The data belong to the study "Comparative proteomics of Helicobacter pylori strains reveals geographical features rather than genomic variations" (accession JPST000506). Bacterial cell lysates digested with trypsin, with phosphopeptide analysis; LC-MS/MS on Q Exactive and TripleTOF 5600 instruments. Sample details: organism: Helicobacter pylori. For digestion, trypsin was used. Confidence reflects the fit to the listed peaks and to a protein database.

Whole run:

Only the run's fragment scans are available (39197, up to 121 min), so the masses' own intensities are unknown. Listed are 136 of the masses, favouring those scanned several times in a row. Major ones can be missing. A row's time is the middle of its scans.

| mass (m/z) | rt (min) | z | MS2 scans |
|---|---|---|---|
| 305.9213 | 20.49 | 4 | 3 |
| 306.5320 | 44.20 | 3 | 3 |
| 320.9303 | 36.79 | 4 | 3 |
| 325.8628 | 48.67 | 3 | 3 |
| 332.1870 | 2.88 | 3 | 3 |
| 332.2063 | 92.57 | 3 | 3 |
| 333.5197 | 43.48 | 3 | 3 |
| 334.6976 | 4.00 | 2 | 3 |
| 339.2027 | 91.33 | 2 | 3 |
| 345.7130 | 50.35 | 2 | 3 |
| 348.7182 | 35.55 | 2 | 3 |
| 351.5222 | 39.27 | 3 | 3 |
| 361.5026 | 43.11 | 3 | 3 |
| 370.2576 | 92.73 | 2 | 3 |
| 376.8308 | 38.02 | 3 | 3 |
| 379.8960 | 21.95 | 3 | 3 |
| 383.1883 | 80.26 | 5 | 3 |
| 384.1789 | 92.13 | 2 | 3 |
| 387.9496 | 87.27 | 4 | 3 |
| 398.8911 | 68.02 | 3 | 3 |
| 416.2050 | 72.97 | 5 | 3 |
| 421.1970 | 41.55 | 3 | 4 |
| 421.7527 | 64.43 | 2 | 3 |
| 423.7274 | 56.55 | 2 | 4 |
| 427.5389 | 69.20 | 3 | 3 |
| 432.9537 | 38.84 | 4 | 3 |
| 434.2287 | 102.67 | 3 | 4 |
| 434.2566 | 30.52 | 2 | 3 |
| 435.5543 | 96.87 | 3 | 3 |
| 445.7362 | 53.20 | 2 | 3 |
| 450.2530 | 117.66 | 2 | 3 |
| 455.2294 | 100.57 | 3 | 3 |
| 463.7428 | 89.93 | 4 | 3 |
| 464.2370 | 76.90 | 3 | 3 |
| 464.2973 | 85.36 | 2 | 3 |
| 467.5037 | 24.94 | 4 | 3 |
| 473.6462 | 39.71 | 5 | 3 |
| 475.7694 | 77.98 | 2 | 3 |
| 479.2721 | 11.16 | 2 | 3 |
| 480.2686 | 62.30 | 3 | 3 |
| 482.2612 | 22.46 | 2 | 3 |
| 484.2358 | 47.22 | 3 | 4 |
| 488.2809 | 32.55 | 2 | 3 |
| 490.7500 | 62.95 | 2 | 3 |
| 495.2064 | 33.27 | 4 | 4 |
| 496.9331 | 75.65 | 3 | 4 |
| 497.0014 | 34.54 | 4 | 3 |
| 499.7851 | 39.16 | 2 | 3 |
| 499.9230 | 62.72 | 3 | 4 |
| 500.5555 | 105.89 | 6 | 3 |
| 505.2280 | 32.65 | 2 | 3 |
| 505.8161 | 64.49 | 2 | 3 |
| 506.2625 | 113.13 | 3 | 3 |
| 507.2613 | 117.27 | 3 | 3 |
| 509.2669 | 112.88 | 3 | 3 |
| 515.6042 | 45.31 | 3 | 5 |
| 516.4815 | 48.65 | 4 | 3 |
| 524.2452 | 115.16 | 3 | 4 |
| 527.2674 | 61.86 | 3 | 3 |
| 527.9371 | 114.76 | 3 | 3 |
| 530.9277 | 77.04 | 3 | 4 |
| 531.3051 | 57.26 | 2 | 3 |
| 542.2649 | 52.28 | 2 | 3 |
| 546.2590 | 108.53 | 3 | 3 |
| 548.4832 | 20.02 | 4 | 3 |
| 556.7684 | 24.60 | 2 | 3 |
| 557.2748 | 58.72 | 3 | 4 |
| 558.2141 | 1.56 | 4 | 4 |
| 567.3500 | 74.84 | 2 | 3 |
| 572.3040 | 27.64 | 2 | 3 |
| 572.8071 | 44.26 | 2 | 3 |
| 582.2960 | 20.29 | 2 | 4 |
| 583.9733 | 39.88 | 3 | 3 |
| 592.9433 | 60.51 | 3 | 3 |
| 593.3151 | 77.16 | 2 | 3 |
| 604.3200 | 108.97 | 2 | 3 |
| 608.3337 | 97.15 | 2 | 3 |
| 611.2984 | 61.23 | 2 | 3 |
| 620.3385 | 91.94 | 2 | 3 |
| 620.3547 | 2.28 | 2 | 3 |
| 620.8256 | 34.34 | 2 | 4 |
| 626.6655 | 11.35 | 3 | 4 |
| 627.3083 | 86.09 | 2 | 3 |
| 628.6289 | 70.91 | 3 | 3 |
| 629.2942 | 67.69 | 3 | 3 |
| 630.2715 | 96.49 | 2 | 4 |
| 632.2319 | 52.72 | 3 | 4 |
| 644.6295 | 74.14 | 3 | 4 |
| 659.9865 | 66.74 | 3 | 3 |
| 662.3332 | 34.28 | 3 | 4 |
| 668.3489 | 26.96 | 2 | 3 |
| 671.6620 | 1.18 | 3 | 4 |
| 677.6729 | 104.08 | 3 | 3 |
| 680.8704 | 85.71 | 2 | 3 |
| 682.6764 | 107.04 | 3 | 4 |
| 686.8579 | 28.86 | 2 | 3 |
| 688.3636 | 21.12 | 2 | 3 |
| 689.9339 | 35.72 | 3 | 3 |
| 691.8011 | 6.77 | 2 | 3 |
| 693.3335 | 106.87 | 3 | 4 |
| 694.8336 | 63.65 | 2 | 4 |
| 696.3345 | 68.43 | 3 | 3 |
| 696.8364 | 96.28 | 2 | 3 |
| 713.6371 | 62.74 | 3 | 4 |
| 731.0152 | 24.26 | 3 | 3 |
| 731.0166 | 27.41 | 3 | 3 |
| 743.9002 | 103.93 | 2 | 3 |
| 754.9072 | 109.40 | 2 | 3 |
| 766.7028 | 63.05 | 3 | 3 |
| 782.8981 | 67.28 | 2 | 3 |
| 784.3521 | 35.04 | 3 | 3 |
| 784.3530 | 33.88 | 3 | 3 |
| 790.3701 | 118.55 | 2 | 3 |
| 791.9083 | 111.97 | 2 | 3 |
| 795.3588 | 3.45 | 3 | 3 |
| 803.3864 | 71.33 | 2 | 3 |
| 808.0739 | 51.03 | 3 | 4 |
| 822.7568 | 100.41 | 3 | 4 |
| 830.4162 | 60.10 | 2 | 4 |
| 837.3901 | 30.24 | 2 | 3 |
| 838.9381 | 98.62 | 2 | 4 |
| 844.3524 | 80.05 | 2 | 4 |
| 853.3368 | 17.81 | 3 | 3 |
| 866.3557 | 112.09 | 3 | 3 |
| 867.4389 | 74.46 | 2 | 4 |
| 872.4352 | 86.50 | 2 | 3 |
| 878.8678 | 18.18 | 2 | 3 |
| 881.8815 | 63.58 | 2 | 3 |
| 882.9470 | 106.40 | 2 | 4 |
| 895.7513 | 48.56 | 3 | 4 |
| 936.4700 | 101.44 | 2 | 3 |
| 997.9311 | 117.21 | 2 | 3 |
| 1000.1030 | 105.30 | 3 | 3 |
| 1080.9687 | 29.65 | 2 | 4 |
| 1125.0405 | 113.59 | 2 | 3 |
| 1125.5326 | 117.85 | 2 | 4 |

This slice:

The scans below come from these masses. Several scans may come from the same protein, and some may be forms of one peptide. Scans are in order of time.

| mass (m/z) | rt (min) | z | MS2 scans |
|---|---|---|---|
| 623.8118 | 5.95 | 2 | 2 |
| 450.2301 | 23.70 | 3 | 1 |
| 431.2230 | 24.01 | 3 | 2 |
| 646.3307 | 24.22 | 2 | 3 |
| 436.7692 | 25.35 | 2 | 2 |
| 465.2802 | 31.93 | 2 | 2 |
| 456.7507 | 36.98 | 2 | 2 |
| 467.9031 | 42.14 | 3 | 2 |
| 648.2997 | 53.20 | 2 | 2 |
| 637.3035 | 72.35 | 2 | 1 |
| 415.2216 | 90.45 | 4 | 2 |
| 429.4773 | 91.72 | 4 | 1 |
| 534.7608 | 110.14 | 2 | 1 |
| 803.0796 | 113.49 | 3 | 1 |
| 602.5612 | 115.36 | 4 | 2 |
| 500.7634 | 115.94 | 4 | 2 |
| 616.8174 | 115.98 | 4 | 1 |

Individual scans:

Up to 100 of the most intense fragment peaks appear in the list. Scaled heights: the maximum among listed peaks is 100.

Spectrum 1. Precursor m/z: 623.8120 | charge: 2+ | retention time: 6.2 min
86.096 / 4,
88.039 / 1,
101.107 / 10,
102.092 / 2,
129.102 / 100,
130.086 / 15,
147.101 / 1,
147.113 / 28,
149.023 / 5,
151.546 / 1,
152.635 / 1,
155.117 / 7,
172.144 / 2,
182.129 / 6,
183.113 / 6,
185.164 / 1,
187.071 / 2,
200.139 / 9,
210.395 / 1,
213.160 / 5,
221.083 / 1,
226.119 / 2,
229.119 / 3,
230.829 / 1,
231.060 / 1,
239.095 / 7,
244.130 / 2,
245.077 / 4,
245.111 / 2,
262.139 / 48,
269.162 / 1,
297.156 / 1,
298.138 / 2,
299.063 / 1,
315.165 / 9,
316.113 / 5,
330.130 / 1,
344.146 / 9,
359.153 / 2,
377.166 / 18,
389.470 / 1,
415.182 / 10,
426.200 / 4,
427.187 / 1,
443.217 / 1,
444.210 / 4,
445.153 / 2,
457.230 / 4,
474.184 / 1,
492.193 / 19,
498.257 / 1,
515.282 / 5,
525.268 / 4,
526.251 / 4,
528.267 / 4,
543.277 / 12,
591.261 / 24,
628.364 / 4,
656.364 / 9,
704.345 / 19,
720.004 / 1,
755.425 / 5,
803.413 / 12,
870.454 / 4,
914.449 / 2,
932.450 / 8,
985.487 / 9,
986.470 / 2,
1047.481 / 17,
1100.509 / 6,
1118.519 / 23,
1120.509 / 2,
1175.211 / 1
ID: KADEVIVDDDK (very strong)
Protein: Peptide methionine sulfoxide reductase MsrA/MsrB (msrAB, Q9ZMK8)
Fragment matches: imm(L/I) = 86.096, imm(D) = 88.039, a1 = 101.107, y1-18 = 129.102, y1-17 = 130.086, y1 = 147.113, a2 = 172.144, b2-18 = 182.129, b2-17 = 183.113, int(VI-28) = 185.164, int(AD) = 187.071, b2 = 200.139, int(VI) = 213.160, int(EV) = 229.119, int(DD) = 231.060, y2-18 = 244.130, int(DE) = 245.077, y2-17 = 245.111, y2 = 262.139, b3-18 = 297.156, b3-17 = 298.138, b3 = 315.165, int(ADE) = 316.113, int(VDD) = 330.130, int(DEV) = 344.146, y3-18 = 359.153, y3 = 377.166, int(ADEV) = 415.182, b4-18 = 426.200, int(IVDD) = 443.217, b4 = 444.210, int(VDDD) = 445.153, int(DEVI) = 457.230, y4-18 = 474.184, y4 = 492.193, a5 = 515.282, b5-18 = 525.268, b5-17 = 526.251, b5 = 543.277, y5 = 591.261, a6 = 628.364, b6 = 656.364, y6 = 704.345, b7 = 755.425, y7 = 803.413, b8 = 870.454, y8-18 = 914.449, y8 = 932.450, b9 = 985.487, y9 = 1047.481, b10 = 1100.509, y10 = 1118.519

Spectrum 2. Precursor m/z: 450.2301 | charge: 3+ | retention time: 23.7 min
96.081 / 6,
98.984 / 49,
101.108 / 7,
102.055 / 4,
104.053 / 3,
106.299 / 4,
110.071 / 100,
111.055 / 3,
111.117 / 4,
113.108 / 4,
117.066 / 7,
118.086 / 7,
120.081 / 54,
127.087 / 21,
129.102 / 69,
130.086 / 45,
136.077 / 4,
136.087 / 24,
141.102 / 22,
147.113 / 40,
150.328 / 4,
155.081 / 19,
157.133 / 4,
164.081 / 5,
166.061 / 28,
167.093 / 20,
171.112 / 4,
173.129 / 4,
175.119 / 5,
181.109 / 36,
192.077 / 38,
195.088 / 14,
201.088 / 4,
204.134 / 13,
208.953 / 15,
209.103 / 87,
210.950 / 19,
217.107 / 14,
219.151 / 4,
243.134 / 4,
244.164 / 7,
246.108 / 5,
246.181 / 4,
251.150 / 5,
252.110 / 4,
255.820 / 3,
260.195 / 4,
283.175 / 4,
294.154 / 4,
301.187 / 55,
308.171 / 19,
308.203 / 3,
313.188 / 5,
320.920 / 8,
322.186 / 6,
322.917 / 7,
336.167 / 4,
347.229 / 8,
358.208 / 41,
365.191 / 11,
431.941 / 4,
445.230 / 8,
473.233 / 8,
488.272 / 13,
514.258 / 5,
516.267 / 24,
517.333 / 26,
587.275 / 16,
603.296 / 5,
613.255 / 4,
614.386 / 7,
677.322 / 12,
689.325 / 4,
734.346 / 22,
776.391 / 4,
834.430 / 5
ID: AHLGHVFND(cam)GPK (moderate)
Protein: Peptide methionine sulfoxide reductase MsrA/MsrB (msrAB, Q9ZMK8), if the peptide is right
Fragment matches: imm(K) = 101.108, imm(H) = 110.071, imm(F) = 120.081, int(GP-28) = 127.087, y1-18 = 129.102, y1-17 = 130.086, y1 = 147.113, int(GP) = 155.081, int(GH-28) = 167.093, int(LG) = 171.112, a2 = 181.109, int(GH) = 195.088, b2 = 209.103, y2 = 244.164, int(HL) = 251.150, y3-18 = 283.175, int(GHV) = 294.154, y3 = 301.187, b6^2 = 308.171, b3 = 322.186, int(HLGH) = 445.230, y4 = 473.233, a5 = 488.272, y9^2 = 514.258, b5 = 516.267, y5 = 587.275, y6 = 734.346

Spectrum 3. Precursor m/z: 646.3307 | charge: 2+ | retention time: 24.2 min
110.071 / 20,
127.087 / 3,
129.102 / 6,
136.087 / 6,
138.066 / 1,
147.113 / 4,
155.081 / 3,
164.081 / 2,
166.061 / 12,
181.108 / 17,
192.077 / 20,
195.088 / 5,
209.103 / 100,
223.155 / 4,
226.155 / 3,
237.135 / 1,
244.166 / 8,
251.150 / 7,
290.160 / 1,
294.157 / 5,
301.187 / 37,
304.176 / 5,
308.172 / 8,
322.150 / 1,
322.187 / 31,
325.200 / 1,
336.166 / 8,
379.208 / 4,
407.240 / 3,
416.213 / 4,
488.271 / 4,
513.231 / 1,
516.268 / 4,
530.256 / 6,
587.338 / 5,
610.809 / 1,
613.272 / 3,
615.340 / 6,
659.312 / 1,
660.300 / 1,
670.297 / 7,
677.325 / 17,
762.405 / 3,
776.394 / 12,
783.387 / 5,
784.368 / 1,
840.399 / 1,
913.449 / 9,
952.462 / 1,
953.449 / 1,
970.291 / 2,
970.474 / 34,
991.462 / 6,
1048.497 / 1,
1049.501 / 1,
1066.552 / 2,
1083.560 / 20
ID: AHLGHVFNDGPK (very strong)
Protein: Peptide methionine sulfoxide reductase MsrA/MsrB (msrAB, Q9ZMK8)
Fragment matches: imm(H) = 110.071, int(GP-28) = 127.087, y1-18 = 129.102, y1 = 147.113, int(GP) = 155.081, a2 = 181.108, int(GH) = 195.088, b2 = 209.103, int(HL-28) = 223.155, y2-18 = 226.155, int(HV) = 237.135, y2 = 244.166, int(HL) = 251.150, int(GHV) = 294.157, y3 = 301.187, b3-18 = 304.176, b6^2 = 308.172, b3 = 322.187, b4 = 379.208, int(LGHV) = 407.240, y4 = 416.213, a5 = 488.271, y5-17 = 513.231, b5 = 516.268, y5 = 530.256, a6 = 587.338, y11^2 = 610.809, b6 = 615.340, y6-18 = 659.312, y6-17 = 660.300, y6 = 677.325, b7 = 762.405, y7 = 776.394, y8 = 913.449, y9-18 = 952.462, y9-17 = 953.449, y9 = 970.474, b10 = 1048.497, y10 = 1083.560

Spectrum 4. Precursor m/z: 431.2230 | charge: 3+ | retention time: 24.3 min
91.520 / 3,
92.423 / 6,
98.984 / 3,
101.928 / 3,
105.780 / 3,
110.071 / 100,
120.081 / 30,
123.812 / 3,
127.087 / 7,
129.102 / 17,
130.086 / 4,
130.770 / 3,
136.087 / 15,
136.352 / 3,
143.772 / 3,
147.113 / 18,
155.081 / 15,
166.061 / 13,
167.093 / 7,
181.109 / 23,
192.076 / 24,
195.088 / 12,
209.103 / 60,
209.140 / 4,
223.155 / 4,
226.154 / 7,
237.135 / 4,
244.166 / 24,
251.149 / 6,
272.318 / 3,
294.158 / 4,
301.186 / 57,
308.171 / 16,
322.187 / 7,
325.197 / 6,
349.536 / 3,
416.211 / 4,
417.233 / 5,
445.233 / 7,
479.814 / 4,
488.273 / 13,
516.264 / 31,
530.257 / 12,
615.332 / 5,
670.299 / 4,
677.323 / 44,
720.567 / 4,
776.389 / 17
The same neutral mass as scan 3, at another charge and at about the same time. The peaks in common include scan 3's b6^2, y1, y2, y3, y4, y5, y6 and y7.
ID: AHLGHVFNDGPK (very strong)
Protein: Peptide methionine sulfoxide reductase MsrA/MsrB (msrAB, Q9ZMK8)
Fragment matches: imm(H) = 110.071, imm(F) = 120.081, int(GP-28) = 127.087, y1-18 = 129.102, y1-17 = 130.086, y1 = 147.113, int(GP) = 155.081, int(GH-28) = 167.093, a2 = 181.109, int(GH) = 195.088, b2 = 209.103, int(HV-28) = 209.140, int(HL-28) = 223.155, y2-18 = 226.154, int(HV) = 237.135, y2 = 244.166, int(HL) = 251.149, int(GHV) = 294.158, y3 = 301.186, b6^2 = 308.171, b3 = 322.187, y4 = 416.211, int(HLGH) = 445.233, a5 = 488.273, b5 = 516.264, y5 = 530.257, b6 = 615.332, y6 = 677.323, y7 = 776.389

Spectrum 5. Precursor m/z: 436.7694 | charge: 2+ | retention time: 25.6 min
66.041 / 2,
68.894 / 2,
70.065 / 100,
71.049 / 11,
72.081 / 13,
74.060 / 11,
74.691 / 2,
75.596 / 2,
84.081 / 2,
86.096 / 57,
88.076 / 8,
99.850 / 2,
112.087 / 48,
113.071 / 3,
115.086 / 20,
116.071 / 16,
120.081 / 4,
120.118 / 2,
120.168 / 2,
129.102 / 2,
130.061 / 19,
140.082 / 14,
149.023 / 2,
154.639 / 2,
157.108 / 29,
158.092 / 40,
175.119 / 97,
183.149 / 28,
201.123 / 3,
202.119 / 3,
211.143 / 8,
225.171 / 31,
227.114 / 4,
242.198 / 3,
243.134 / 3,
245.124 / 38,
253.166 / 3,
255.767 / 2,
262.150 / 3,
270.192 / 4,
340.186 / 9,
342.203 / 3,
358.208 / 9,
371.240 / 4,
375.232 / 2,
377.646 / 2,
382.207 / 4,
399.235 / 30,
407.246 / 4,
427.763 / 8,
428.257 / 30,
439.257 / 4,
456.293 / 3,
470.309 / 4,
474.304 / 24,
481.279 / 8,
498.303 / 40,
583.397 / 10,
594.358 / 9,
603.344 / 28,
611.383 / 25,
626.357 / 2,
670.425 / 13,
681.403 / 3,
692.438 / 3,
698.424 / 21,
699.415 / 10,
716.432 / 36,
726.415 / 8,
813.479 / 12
ID: RIEVLSR (very strong)
Protein: Peptide methionine sulfoxide reductase MsrA/MsrB (msrAB, Q9ZMK8)
Fragment matches: imm(V) = 72.081, imm(L/I) = 86.096, imm(R-17) = 112.087, y1-18 = 157.108, y1-17 = 158.092, y1 = 175.119, int(LS) = 201.123, a2 = 242.198, int(IE) = 243.134, y2-17 = 245.124, b2-17 = 253.166, y2 = 262.150, b2 = 270.192, int(IEV) = 342.203, y3-17 = 358.208, a3 = 371.240, y3 = 375.232, b3-17 = 382.207, b3 = 399.235, precursor-18^2 = 427.763, precursor-17^2 = 428.257, y4-18 = 456.293, a4 = 470.309, y4 = 474.304, b4-17 = 481.279, b4 = 498.303, b5-17 = 594.358, y5 = 603.344, b5 = 611.383, a6 = 670.425, b6-17 = 681.403, b6 = 698.424, y6-17 = 699.415, y6 = 716.432

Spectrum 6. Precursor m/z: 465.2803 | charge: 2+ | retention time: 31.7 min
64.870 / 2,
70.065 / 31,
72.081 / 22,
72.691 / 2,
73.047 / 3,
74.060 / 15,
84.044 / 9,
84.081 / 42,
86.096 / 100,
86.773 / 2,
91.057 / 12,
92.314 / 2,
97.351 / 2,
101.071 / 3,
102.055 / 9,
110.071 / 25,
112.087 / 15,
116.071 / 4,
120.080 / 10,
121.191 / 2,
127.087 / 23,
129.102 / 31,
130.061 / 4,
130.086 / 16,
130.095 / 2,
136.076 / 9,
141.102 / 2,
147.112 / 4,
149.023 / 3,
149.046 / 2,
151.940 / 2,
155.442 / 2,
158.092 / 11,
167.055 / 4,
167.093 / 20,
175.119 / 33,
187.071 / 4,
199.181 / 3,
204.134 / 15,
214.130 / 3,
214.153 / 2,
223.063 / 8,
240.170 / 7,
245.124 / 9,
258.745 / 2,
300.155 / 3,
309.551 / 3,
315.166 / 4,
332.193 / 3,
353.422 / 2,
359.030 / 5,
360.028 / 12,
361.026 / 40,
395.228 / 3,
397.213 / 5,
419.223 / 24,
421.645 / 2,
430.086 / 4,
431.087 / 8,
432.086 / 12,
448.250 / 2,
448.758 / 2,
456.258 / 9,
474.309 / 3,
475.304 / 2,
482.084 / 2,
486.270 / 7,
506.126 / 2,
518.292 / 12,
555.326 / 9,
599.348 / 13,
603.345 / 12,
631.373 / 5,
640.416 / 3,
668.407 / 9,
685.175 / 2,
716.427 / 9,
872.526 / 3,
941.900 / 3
Against scan 5, this peptide measures about 57.02 Da heavier. Recurring here: scan 5's y1, y4, y5 and y6. Shifted by that mass: scan 5's b3 to 456.258, b4 to 555.326, b5 to 668.407.
ID: (cam)-RIEVLSR (moderate)
Protein: Peptide methionine sulfoxide reductase MsrA/MsrB (msrAB, Q9ZMK8), if the peptide is right
Fragment matches: imm(V) = 72.081, imm(E-18) = 84.044, imm(L/I) = 86.096, imm(E) = 102.055, imm(R-17) = 112.087, y1-17 = 158.092, y1 = 175.119, b1 = 214.130, y2-17 = 245.124, b3 = 456.258, y4 = 474.309, b4 = 555.326, y5 = 603.345, a5 = 640.416, b5 = 668.407, y6 = 716.427

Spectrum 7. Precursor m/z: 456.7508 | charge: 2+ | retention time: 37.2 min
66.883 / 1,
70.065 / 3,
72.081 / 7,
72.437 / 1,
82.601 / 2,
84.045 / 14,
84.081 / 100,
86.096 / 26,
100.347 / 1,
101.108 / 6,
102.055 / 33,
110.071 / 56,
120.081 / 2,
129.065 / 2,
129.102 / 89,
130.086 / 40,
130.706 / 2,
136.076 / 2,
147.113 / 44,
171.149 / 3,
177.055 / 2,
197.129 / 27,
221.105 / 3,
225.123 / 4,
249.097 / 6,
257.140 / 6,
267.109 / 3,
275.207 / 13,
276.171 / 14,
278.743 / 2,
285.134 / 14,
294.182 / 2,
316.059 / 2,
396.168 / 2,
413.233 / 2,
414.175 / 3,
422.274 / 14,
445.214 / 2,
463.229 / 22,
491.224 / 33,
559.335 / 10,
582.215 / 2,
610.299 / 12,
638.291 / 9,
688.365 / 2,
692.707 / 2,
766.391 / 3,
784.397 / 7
ID: (pyro)-QLEHFKK (very strong)
Protein: Catalase (katA, P77872)
Fragment matches: a1 = 84.045, imm(K-17) = 84.081, imm(L/I) = 86.096, imm(K) = 101.108, imm(E) = 102.055, imm(H) = 110.071, imm(F) = 120.081, y1-18 = 129.102, y1-17 = 130.086, y1 = 147.113, a2 = 197.129, b2 = 225.123, int(EH-18) = 249.097, int(HF-28) = 257.140, int(EH) = 267.109, y2 = 275.207, int(FK) = 276.171, int(HF) = 285.134, int(EHF-18) = 396.168, int(EHF) = 414.175, y3 = 422.274, a4 = 463.229, b4 = 491.224, y4 = 559.335, a5 = 610.299, b5 = 638.291, b6 = 766.391

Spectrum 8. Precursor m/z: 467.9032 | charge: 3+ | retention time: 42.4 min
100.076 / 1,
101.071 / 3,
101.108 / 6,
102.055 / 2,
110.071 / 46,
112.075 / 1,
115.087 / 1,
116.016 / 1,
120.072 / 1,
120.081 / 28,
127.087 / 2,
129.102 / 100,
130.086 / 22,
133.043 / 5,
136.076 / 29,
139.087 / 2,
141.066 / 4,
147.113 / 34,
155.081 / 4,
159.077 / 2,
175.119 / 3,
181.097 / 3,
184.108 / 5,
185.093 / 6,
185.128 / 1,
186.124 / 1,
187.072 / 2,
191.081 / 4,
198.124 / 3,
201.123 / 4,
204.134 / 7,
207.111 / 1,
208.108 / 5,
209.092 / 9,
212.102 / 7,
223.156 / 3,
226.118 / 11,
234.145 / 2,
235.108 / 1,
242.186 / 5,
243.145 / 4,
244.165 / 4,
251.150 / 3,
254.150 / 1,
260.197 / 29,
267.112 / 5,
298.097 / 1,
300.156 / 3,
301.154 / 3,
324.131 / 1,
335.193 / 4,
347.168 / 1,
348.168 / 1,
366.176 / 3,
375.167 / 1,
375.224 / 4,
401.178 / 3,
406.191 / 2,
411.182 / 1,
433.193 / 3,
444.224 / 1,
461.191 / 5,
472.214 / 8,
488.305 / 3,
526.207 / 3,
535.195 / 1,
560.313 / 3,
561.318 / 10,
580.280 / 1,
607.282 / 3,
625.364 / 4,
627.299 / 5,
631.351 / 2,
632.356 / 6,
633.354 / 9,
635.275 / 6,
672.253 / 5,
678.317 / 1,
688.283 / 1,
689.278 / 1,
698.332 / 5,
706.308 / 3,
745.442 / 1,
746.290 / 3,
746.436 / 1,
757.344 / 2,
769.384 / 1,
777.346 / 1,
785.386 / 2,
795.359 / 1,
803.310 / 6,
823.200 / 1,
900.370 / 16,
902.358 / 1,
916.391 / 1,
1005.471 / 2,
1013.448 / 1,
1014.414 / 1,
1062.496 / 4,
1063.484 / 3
ID: KNPGGYC(cam)HIDLK (very strong)
Protein: a variant or close relative of Peptide methionine sulfoxide reductase MsrA/MsrB (msrAB, Q9ZMK8)
Fragment matches: a1 = 101.108, imm(H) = 110.071, y1-18 = 129.102, y1-17 = 130.086, imm(C(cam)) = 133.043, imm(Y) = 136.076, y1 = 147.113, int(PGG) = 212.102, b2-17 = 226.118, y2-18 = 242.186, b2 = 243.145, y2 = 260.197, b6-18^2 = 300.156, int(HID) = 366.176, int(PGGY) = 375.167, y3 = 375.224, int(C(cam)HI) = 411.182, y4 = 488.305, int(C(cam)HID) = 526.207, int(PGGYC(cam)) = 535.195, y10^2 = 580.280, y5 = 625.364, int(PGGYC(cam)H) = 672.253, b7 = 777.346, y6 = 785.386, y8 = 1005.471, y9 = 1062.496

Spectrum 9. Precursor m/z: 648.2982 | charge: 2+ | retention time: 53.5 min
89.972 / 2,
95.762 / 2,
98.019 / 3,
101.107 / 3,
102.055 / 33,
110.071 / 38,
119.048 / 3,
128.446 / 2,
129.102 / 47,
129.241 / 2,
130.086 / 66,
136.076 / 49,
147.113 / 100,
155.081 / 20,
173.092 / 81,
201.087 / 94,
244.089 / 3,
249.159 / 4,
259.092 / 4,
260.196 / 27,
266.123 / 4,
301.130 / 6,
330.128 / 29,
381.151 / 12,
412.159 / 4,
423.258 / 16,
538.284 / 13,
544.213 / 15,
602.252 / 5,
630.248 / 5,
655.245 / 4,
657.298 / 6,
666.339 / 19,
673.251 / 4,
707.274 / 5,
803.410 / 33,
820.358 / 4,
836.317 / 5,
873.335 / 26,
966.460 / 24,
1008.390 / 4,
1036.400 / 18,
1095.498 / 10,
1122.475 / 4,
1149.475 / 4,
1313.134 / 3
ID: AEEYHQDYLK (very strong)
Protein: Peptide methionine sulfoxide reductase MsrA/MsrB (msrAB, Q9ZMK8)
Fragment matches: imm(K) = 101.107, imm(E) = 102.055, imm(H) = 110.071, y1-18 = 129.102, y1-17 = 130.086, imm(Y) = 136.076, y1 = 147.113, a2 = 173.092, b2 = 201.087, int(QD) = 244.089, int(EE) = 259.092, y2 = 260.196, int(HQ) = 266.123, int(YH) = 301.130, b3 = 330.128, int(HQD) = 381.151, y3 = 423.258, y4 = 538.284, int(YHQD) = 544.213, a5 = 602.252, b5 = 630.248, y5 = 666.339, y6 = 803.410, b7 = 873.335, y7 = 966.460, b8 = 1036.400, y8 = 1095.498, b9 = 1149.475

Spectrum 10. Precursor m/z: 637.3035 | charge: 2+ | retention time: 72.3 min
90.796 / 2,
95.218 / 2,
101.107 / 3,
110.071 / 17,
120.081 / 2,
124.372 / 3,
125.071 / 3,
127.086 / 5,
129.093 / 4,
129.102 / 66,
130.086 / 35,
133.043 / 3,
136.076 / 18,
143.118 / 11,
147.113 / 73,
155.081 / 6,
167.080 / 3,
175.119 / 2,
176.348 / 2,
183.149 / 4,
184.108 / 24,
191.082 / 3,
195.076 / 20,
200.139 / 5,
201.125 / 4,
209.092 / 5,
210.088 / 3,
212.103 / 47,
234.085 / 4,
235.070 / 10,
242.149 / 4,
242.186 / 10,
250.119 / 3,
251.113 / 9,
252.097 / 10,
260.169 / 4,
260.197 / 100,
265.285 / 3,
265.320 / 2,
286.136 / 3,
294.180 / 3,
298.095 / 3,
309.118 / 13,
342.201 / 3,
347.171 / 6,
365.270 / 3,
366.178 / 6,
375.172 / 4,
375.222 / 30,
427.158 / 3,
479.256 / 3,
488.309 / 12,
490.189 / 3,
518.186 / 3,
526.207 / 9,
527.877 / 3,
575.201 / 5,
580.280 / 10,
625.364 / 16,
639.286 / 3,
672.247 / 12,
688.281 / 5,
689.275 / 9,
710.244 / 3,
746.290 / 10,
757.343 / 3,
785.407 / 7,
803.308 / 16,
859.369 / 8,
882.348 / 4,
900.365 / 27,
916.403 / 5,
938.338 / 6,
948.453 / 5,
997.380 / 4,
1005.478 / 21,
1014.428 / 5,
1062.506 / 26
Against scan 8, the neutral mass is about 128.10 Da lighter. Recurring here: scan 8's y1, y2, y3, y4, y5, y8, y9 and y10^2.
ID: NPGGYC(cam)HIDLK (very strong)
Protein: a variant or close relative of Peptide methionine sulfoxide reductase MsrA/MsrB (msrAB, Q9ZMK8)
Fragment matches: imm(K) = 101.107, imm(H) = 110.071, int(PG-28) = 127.086, y1-18 = 129.102, y1-17 = 130.086, imm(C(cam)) = 133.043, imm(Y) = 136.076, y1 = 147.113, int(PG) = 155.081, a2 = 184.108, b2-17 = 195.076, b2 = 212.103, y2-18 = 242.186, b3-18 = 251.113, b3-17 = 252.097, y2 = 260.197, int(C(cam)H) = 298.095, b4-17 = 309.118, int(IDL) = 342.201, int(HID) = 366.178, y3 = 375.222, y4 = 488.309, int(C(cam)HID) = 526.207, y10^2 = 580.280, y5 = 625.364, y6 = 785.407, b8-17 = 882.348, y7 = 948.453, b9-17 = 997.380, y8 = 1005.478, b9 = 1014.428, y9 = 1062.506

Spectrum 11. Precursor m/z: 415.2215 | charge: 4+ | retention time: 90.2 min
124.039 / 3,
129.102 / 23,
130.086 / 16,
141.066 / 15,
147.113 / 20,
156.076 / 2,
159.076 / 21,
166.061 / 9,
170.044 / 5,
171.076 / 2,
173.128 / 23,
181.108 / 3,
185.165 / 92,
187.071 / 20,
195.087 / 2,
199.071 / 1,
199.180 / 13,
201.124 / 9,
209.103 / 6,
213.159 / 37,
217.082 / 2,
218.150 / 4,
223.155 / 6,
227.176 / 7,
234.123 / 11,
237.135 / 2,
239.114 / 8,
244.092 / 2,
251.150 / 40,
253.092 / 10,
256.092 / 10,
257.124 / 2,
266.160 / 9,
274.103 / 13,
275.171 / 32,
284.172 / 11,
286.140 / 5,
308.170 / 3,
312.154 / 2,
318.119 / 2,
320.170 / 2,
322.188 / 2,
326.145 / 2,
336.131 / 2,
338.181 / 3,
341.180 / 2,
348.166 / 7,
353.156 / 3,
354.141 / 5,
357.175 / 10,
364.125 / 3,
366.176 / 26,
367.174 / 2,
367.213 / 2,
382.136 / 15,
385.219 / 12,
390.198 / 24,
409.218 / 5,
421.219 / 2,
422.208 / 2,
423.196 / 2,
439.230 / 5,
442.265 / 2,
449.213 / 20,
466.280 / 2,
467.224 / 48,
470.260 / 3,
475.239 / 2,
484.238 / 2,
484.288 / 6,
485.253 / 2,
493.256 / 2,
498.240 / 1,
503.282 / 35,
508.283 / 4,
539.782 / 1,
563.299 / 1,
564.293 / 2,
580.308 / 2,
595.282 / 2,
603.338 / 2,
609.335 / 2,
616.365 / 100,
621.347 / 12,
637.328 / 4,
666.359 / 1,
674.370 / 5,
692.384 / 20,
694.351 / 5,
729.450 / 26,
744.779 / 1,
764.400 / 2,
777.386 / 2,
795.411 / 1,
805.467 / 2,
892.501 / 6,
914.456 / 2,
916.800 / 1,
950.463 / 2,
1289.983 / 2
ID: LHDTIGESLAHVTHK (very strong)
Protein: Catalase (katA, P77872)
Fragment matches: y1-18 = 129.102, y1-17 = 130.086, y1 = 147.113, a2 = 223.155, b2 = 251.150, int(GES-18) = 256.092, y2-18 = 266.160, int(GES) = 274.103, y2 = 284.172, int(AHV) = 308.170, int(LAH) = 322.188, int(HDT-18) = 336.131, a3 = 338.181, b3-18 = 348.166, int(HDT) = 354.141, b3 = 366.176, y3-18 = 367.213, y3 = 385.219, int(SLAH) = 409.218, a4 = 439.230, b4-18 = 449.213, y4-18 = 466.280, b4 = 467.224, int(HVTH) = 475.239, y4 = 484.288, y10^2 = 539.782, b5 = 580.308, y5-18 = 603.338, a6 = 609.335, y5 = 621.347, b6 = 637.328, y6-18 = 674.370, y6 = 692.384, y7 = 805.467, y8 = 892.501

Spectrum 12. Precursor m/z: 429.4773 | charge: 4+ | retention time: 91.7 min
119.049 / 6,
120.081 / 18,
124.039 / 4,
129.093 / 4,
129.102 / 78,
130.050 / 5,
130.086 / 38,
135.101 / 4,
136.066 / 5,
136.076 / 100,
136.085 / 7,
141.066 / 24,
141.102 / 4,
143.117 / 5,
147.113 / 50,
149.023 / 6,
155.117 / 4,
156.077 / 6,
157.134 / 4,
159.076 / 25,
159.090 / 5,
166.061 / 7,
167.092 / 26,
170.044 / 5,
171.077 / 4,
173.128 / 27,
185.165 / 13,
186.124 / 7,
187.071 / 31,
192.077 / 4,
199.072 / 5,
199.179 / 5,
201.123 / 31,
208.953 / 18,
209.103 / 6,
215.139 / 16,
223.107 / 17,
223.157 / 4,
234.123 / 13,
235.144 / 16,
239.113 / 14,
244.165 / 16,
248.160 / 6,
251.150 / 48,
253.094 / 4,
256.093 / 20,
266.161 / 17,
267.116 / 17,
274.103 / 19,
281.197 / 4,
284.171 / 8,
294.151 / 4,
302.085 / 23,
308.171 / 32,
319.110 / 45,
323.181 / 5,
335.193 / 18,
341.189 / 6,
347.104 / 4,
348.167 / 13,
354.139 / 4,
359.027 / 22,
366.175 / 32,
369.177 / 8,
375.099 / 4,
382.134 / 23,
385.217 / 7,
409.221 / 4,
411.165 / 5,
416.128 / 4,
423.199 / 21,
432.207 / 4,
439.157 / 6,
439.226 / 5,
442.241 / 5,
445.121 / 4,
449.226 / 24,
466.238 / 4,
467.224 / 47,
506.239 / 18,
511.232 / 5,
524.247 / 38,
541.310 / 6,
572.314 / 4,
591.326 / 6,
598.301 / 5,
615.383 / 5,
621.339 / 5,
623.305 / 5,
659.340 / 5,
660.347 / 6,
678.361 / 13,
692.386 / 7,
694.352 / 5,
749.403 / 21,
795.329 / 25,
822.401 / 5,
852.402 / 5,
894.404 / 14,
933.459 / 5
Compared with scan 11, this peptide measures about 57.02 Da heavier. The peaks in common include that scan's b2, b3, b4 and y1. Moved by the same mass: scan 11's y2 to 341.189, y3 to 442.241, y4 to 541.310, y5 to 678.361, y6 to 749.403.
ID: LHDTIGESLAHVTH(cam)K (weak); LHDTIGESLAH(cam)VTHK (very weak)
The peaks do not settle the modification site.
Protein: Catalase (katA, P77872), if the peptide is right
Fragment matches for the leading candidate: y1-18 = 129.102, y1-17 = 130.086, y1 = 147.113, a2 = 223.157, b2 = 251.150, int(GES-18) = 256.093, int(GES) = 274.103, int(AHV) = 308.171, y2-18 = 323.181, y2 = 341.189, b3-18 = 348.167, int(HDT) = 354.139, b3 = 366.175, int(SLAH) = 409.221, a4 = 439.226, y3 = 442.241, b4 = 467.224, y4 = 541.310, y5-18 = 660.347, y5 = 678.361, y6 = 749.403

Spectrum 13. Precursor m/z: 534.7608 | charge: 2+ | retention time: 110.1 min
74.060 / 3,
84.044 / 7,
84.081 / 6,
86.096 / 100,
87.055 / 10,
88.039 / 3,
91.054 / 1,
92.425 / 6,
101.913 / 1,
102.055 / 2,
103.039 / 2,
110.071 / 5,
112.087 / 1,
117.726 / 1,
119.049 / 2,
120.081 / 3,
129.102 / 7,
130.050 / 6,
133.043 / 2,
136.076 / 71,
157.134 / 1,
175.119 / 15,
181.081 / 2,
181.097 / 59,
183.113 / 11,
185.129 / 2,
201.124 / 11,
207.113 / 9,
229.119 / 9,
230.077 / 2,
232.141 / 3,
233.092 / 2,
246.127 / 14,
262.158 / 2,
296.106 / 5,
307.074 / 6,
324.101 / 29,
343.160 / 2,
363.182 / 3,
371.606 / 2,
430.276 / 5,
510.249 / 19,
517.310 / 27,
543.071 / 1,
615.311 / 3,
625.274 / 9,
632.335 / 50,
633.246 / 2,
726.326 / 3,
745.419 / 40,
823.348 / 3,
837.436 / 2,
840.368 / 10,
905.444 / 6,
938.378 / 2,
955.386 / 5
ID: YC(cam)IN(deam)SAALR (very strong)
Protein: Peptide methionine sulfoxide reductase MsrA/MsrB (msrAB, Q9ZMK8)
Fragment matches: imm(L/I) = 86.096, imm(R-17) = 112.087, imm(C(cam)) = 133.043, imm(Y) = 136.076, int(AL-28) = 157.134, y1 = 175.119, int(AL) = 185.129, int(IN(deam)-28) = 201.124, int(IN(deam)) = 229.119, a2 = 296.106, b2 = 324.101, y4 = 430.276, y5 = 517.310, y6-17 = 615.311, y6 = 632.335, y7 = 745.419, y8 = 905.444

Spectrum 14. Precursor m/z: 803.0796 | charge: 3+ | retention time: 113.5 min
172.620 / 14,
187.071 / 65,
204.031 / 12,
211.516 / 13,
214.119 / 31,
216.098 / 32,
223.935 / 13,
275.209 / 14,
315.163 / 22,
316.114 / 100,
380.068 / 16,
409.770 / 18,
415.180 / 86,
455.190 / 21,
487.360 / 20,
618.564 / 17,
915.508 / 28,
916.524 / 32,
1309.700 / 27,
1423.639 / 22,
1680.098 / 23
ID: ADEVIVDDDKYTKPSDEVLKK (strong)
Protein: Peptide methionine sulfoxide reductase MsrA/MsrB (msrAB, Q9ZMK8)
Fragment matches: b2 = 187.071, y2 = 275.209, b3 = 316.114, b4 = 415.180, y4 = 487.360, y8 = 915.508

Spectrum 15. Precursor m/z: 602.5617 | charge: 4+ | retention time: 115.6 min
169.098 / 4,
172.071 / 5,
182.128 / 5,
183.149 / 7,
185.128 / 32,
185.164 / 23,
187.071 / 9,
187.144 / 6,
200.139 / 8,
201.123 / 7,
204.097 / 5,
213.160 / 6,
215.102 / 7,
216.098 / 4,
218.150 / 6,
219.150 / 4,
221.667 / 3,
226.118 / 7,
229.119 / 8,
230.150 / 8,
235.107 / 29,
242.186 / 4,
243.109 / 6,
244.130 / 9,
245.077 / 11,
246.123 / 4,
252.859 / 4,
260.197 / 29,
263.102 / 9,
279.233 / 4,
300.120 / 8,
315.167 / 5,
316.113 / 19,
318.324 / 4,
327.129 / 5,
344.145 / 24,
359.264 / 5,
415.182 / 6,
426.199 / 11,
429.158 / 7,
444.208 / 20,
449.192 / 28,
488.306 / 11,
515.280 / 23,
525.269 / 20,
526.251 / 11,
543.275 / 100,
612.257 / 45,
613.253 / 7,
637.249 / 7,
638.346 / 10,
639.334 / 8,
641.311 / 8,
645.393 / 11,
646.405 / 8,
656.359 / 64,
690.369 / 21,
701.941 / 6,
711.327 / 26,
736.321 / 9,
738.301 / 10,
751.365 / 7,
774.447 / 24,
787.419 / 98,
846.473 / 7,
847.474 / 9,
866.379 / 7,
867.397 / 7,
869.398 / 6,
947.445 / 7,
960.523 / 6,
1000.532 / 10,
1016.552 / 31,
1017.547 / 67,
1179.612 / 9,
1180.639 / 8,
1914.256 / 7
Against scan 1, this peptide measures about 1160.61 Da heavier. Shared peaks include that scan's b2, b3, b4, b5 and b6.
ID: KADEVIVDDDKYTKPSDEVLK (very strong)
Protein: Peptide methionine sulfoxide reductase MsrA/MsrB (msrAB, Q9ZMK8)
Fragment matches: b2-18 = 182.128, int(VI-28) = 185.164, int(AD) = 187.071, b2 = 200.139, int(EV-28) = 201.123, int(VI) = 213.160, int(VD) = 215.102, int(EV) = 229.119, int(TK) = 230.150, y2-18 = 242.186, int(DK) = 244.130, int(DE) = 245.077, y2 = 260.197, int(PSD) = 300.120, b3 = 315.167, int(ADE) = 316.113, int(DEV) = 344.145, y3 = 359.264, int(ADEV) = 415.182, b4-18 = 426.199, int(PSDE) = 429.158, b4 = 444.208, y4 = 488.306, a5 = 515.280, b5-18 = 525.269, b5-17 = 526.251, b5 = 543.275, b6-18 = 638.346, b6-17 = 639.334, int(PSDEVL) = 641.311, b6 = 656.359, y6 = 690.369, y7 = 787.419, y9 = 1016.552, y10 = 1179.612

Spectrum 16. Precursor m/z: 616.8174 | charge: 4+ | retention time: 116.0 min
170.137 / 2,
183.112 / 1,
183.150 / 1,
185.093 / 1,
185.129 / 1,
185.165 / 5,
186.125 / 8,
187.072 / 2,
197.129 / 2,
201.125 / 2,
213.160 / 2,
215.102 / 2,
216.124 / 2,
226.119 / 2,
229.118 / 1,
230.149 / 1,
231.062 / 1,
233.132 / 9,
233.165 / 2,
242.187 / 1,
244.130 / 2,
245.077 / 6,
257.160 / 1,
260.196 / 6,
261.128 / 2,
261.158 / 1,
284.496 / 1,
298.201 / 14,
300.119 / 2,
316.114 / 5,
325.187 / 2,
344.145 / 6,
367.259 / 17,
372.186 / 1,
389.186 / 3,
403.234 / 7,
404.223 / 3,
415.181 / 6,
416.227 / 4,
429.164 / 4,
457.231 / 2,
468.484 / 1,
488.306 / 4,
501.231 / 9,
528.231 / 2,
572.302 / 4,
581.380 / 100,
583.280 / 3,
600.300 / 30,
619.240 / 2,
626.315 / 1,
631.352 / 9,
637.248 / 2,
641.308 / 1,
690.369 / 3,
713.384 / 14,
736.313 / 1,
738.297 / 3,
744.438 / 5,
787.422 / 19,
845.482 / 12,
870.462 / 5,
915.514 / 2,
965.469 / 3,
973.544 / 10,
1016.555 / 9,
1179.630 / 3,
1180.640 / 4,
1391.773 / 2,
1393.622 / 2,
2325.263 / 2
Against scan 15, the neutral mass is about 57.02 Da heavier. The peaks in common include scan 15's y2, y4, y6, y7, y9 and y10. Shifted by that mass: that scan's b2 to 257.160, b3 to 372.186, b4 to 501.231, b5 to 600.300, b6 to 713.384.
ID: (cam)-KADEVIVDDDKYTKPSDEVLK (moderate); K(cam)ADEVIVDDDKYTKPSDEVLK (very weak)
The peaks do not settle the modification site.
Protein: Peptide methionine sulfoxide reductase MsrA/MsrB (msrAB, Q9ZMK8)
Fragment matches for the leading candidate: b1 = 186.125, y2-18 = 242.187, b2 = 257.160, y2 = 260.196, int(PSD) = 300.119, int(ADE) = 316.114, int(DEV) = 344.145, b3 = 372.186, int(ADEV) = 415.181, int(PSDE) = 429.164, int(DEVI) = 457.231, y4 = 488.306, b4 = 501.231, int(PSDEV) = 528.231, a5 = 572.302, b5-17 = 583.280, b5 = 600.300, y6 = 690.369, b6 = 713.384, y7 = 787.422, y8 = 915.514, y9 = 1016.555, y10 = 1179.630

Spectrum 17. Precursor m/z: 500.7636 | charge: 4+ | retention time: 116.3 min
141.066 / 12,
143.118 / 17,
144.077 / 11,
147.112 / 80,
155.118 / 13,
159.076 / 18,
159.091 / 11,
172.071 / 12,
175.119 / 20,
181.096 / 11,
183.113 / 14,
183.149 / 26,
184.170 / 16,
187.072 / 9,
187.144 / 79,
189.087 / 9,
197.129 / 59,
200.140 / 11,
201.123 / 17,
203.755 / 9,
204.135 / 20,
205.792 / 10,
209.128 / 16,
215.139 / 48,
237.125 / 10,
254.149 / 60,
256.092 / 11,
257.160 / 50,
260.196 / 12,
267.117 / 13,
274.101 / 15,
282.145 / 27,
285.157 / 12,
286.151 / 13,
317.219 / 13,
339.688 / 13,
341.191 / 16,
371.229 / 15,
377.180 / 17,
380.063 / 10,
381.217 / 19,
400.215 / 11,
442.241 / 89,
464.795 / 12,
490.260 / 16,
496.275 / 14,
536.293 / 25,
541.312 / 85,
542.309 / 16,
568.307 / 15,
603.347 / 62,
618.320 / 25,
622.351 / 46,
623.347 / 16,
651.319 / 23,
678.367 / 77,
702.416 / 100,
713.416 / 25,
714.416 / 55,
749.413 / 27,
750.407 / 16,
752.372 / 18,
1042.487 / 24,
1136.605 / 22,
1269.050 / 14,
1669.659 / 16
ID: ERLHDTIGESLAHVTH(cam)K (moderate)
Protein: Catalase (katA, P77872), if the peptide is right
Fragment matches: y1 = 147.112, int(GES-18) = 256.092, int(GES) = 274.101, b2 = 286.151, y5^2 = 339.688, y2 = 341.191, y3 = 442.241, b4 = 536.293, y4 = 541.312, b5 = 651.319, y5 = 678.367, y6 = 749.413, b6 = 752.372

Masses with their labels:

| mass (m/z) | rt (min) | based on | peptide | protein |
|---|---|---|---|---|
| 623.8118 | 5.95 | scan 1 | KADEVIVDDDK | msrAB |
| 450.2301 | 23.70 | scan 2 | AHLGHVFND(cam)GPK (uncertain) | msrAB, if the peptide is right |
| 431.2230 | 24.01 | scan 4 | AHLGHVFNDGPK | msrAB |
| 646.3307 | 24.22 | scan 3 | AHLGHVFNDGPK | msrAB |
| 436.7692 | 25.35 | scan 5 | RIEVLSR | msrAB |
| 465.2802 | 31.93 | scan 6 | (cam)-RIEVLSR (uncertain) | msrAB, if the peptide is right |
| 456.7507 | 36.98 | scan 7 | (pyro)-QLEHFKK | katA |
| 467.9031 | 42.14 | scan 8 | KNPGGYC(cam)HIDLK | a variant or close relative of msrAB |
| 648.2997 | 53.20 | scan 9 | AEEYHQDYLK | msrAB |
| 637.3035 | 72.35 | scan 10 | NPGGYC(cam)HIDLK | a variant or close relative of msrAB |
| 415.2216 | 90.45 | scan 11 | LHDTIGESLAHVTHK | katA |
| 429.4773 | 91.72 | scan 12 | LHDTIGESLAHVTH(cam)K (uncertain) | katA, if the peptide is right |
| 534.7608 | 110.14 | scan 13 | YC(cam)IN(deam)SAALR | msrAB |
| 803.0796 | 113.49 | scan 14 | ADEVIVDDDKYTKPSDEVLKK | msrAB |
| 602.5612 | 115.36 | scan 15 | KADEVIVDDDKYTKPSDEVLK | msrAB |
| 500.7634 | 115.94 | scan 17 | ERLHDTIGESLAHVTH(cam)K (uncertain) | katA, if the peptide is right |
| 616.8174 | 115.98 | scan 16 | (cam)-KADEVIVDDDKYTKPSDEVLK (site uncertain) | msrAB |

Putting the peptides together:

- Scans 1, 3, 4, 5, 8, 9, 10, 13, 14, 15 and 16: 9 peptides of Peptide methionine sulfoxide reductase MsrA/MsrB (msrAB, Q9ZMK8) or of its close relatives. Scans 2 and 6 may belong here too.
- Scans 7 and 11: 2 peptides of Catalase (katA, P77872). These scans cover residues 444-458 and 464-470 of its 505 residues. Scans 12 and 17 may belong here too.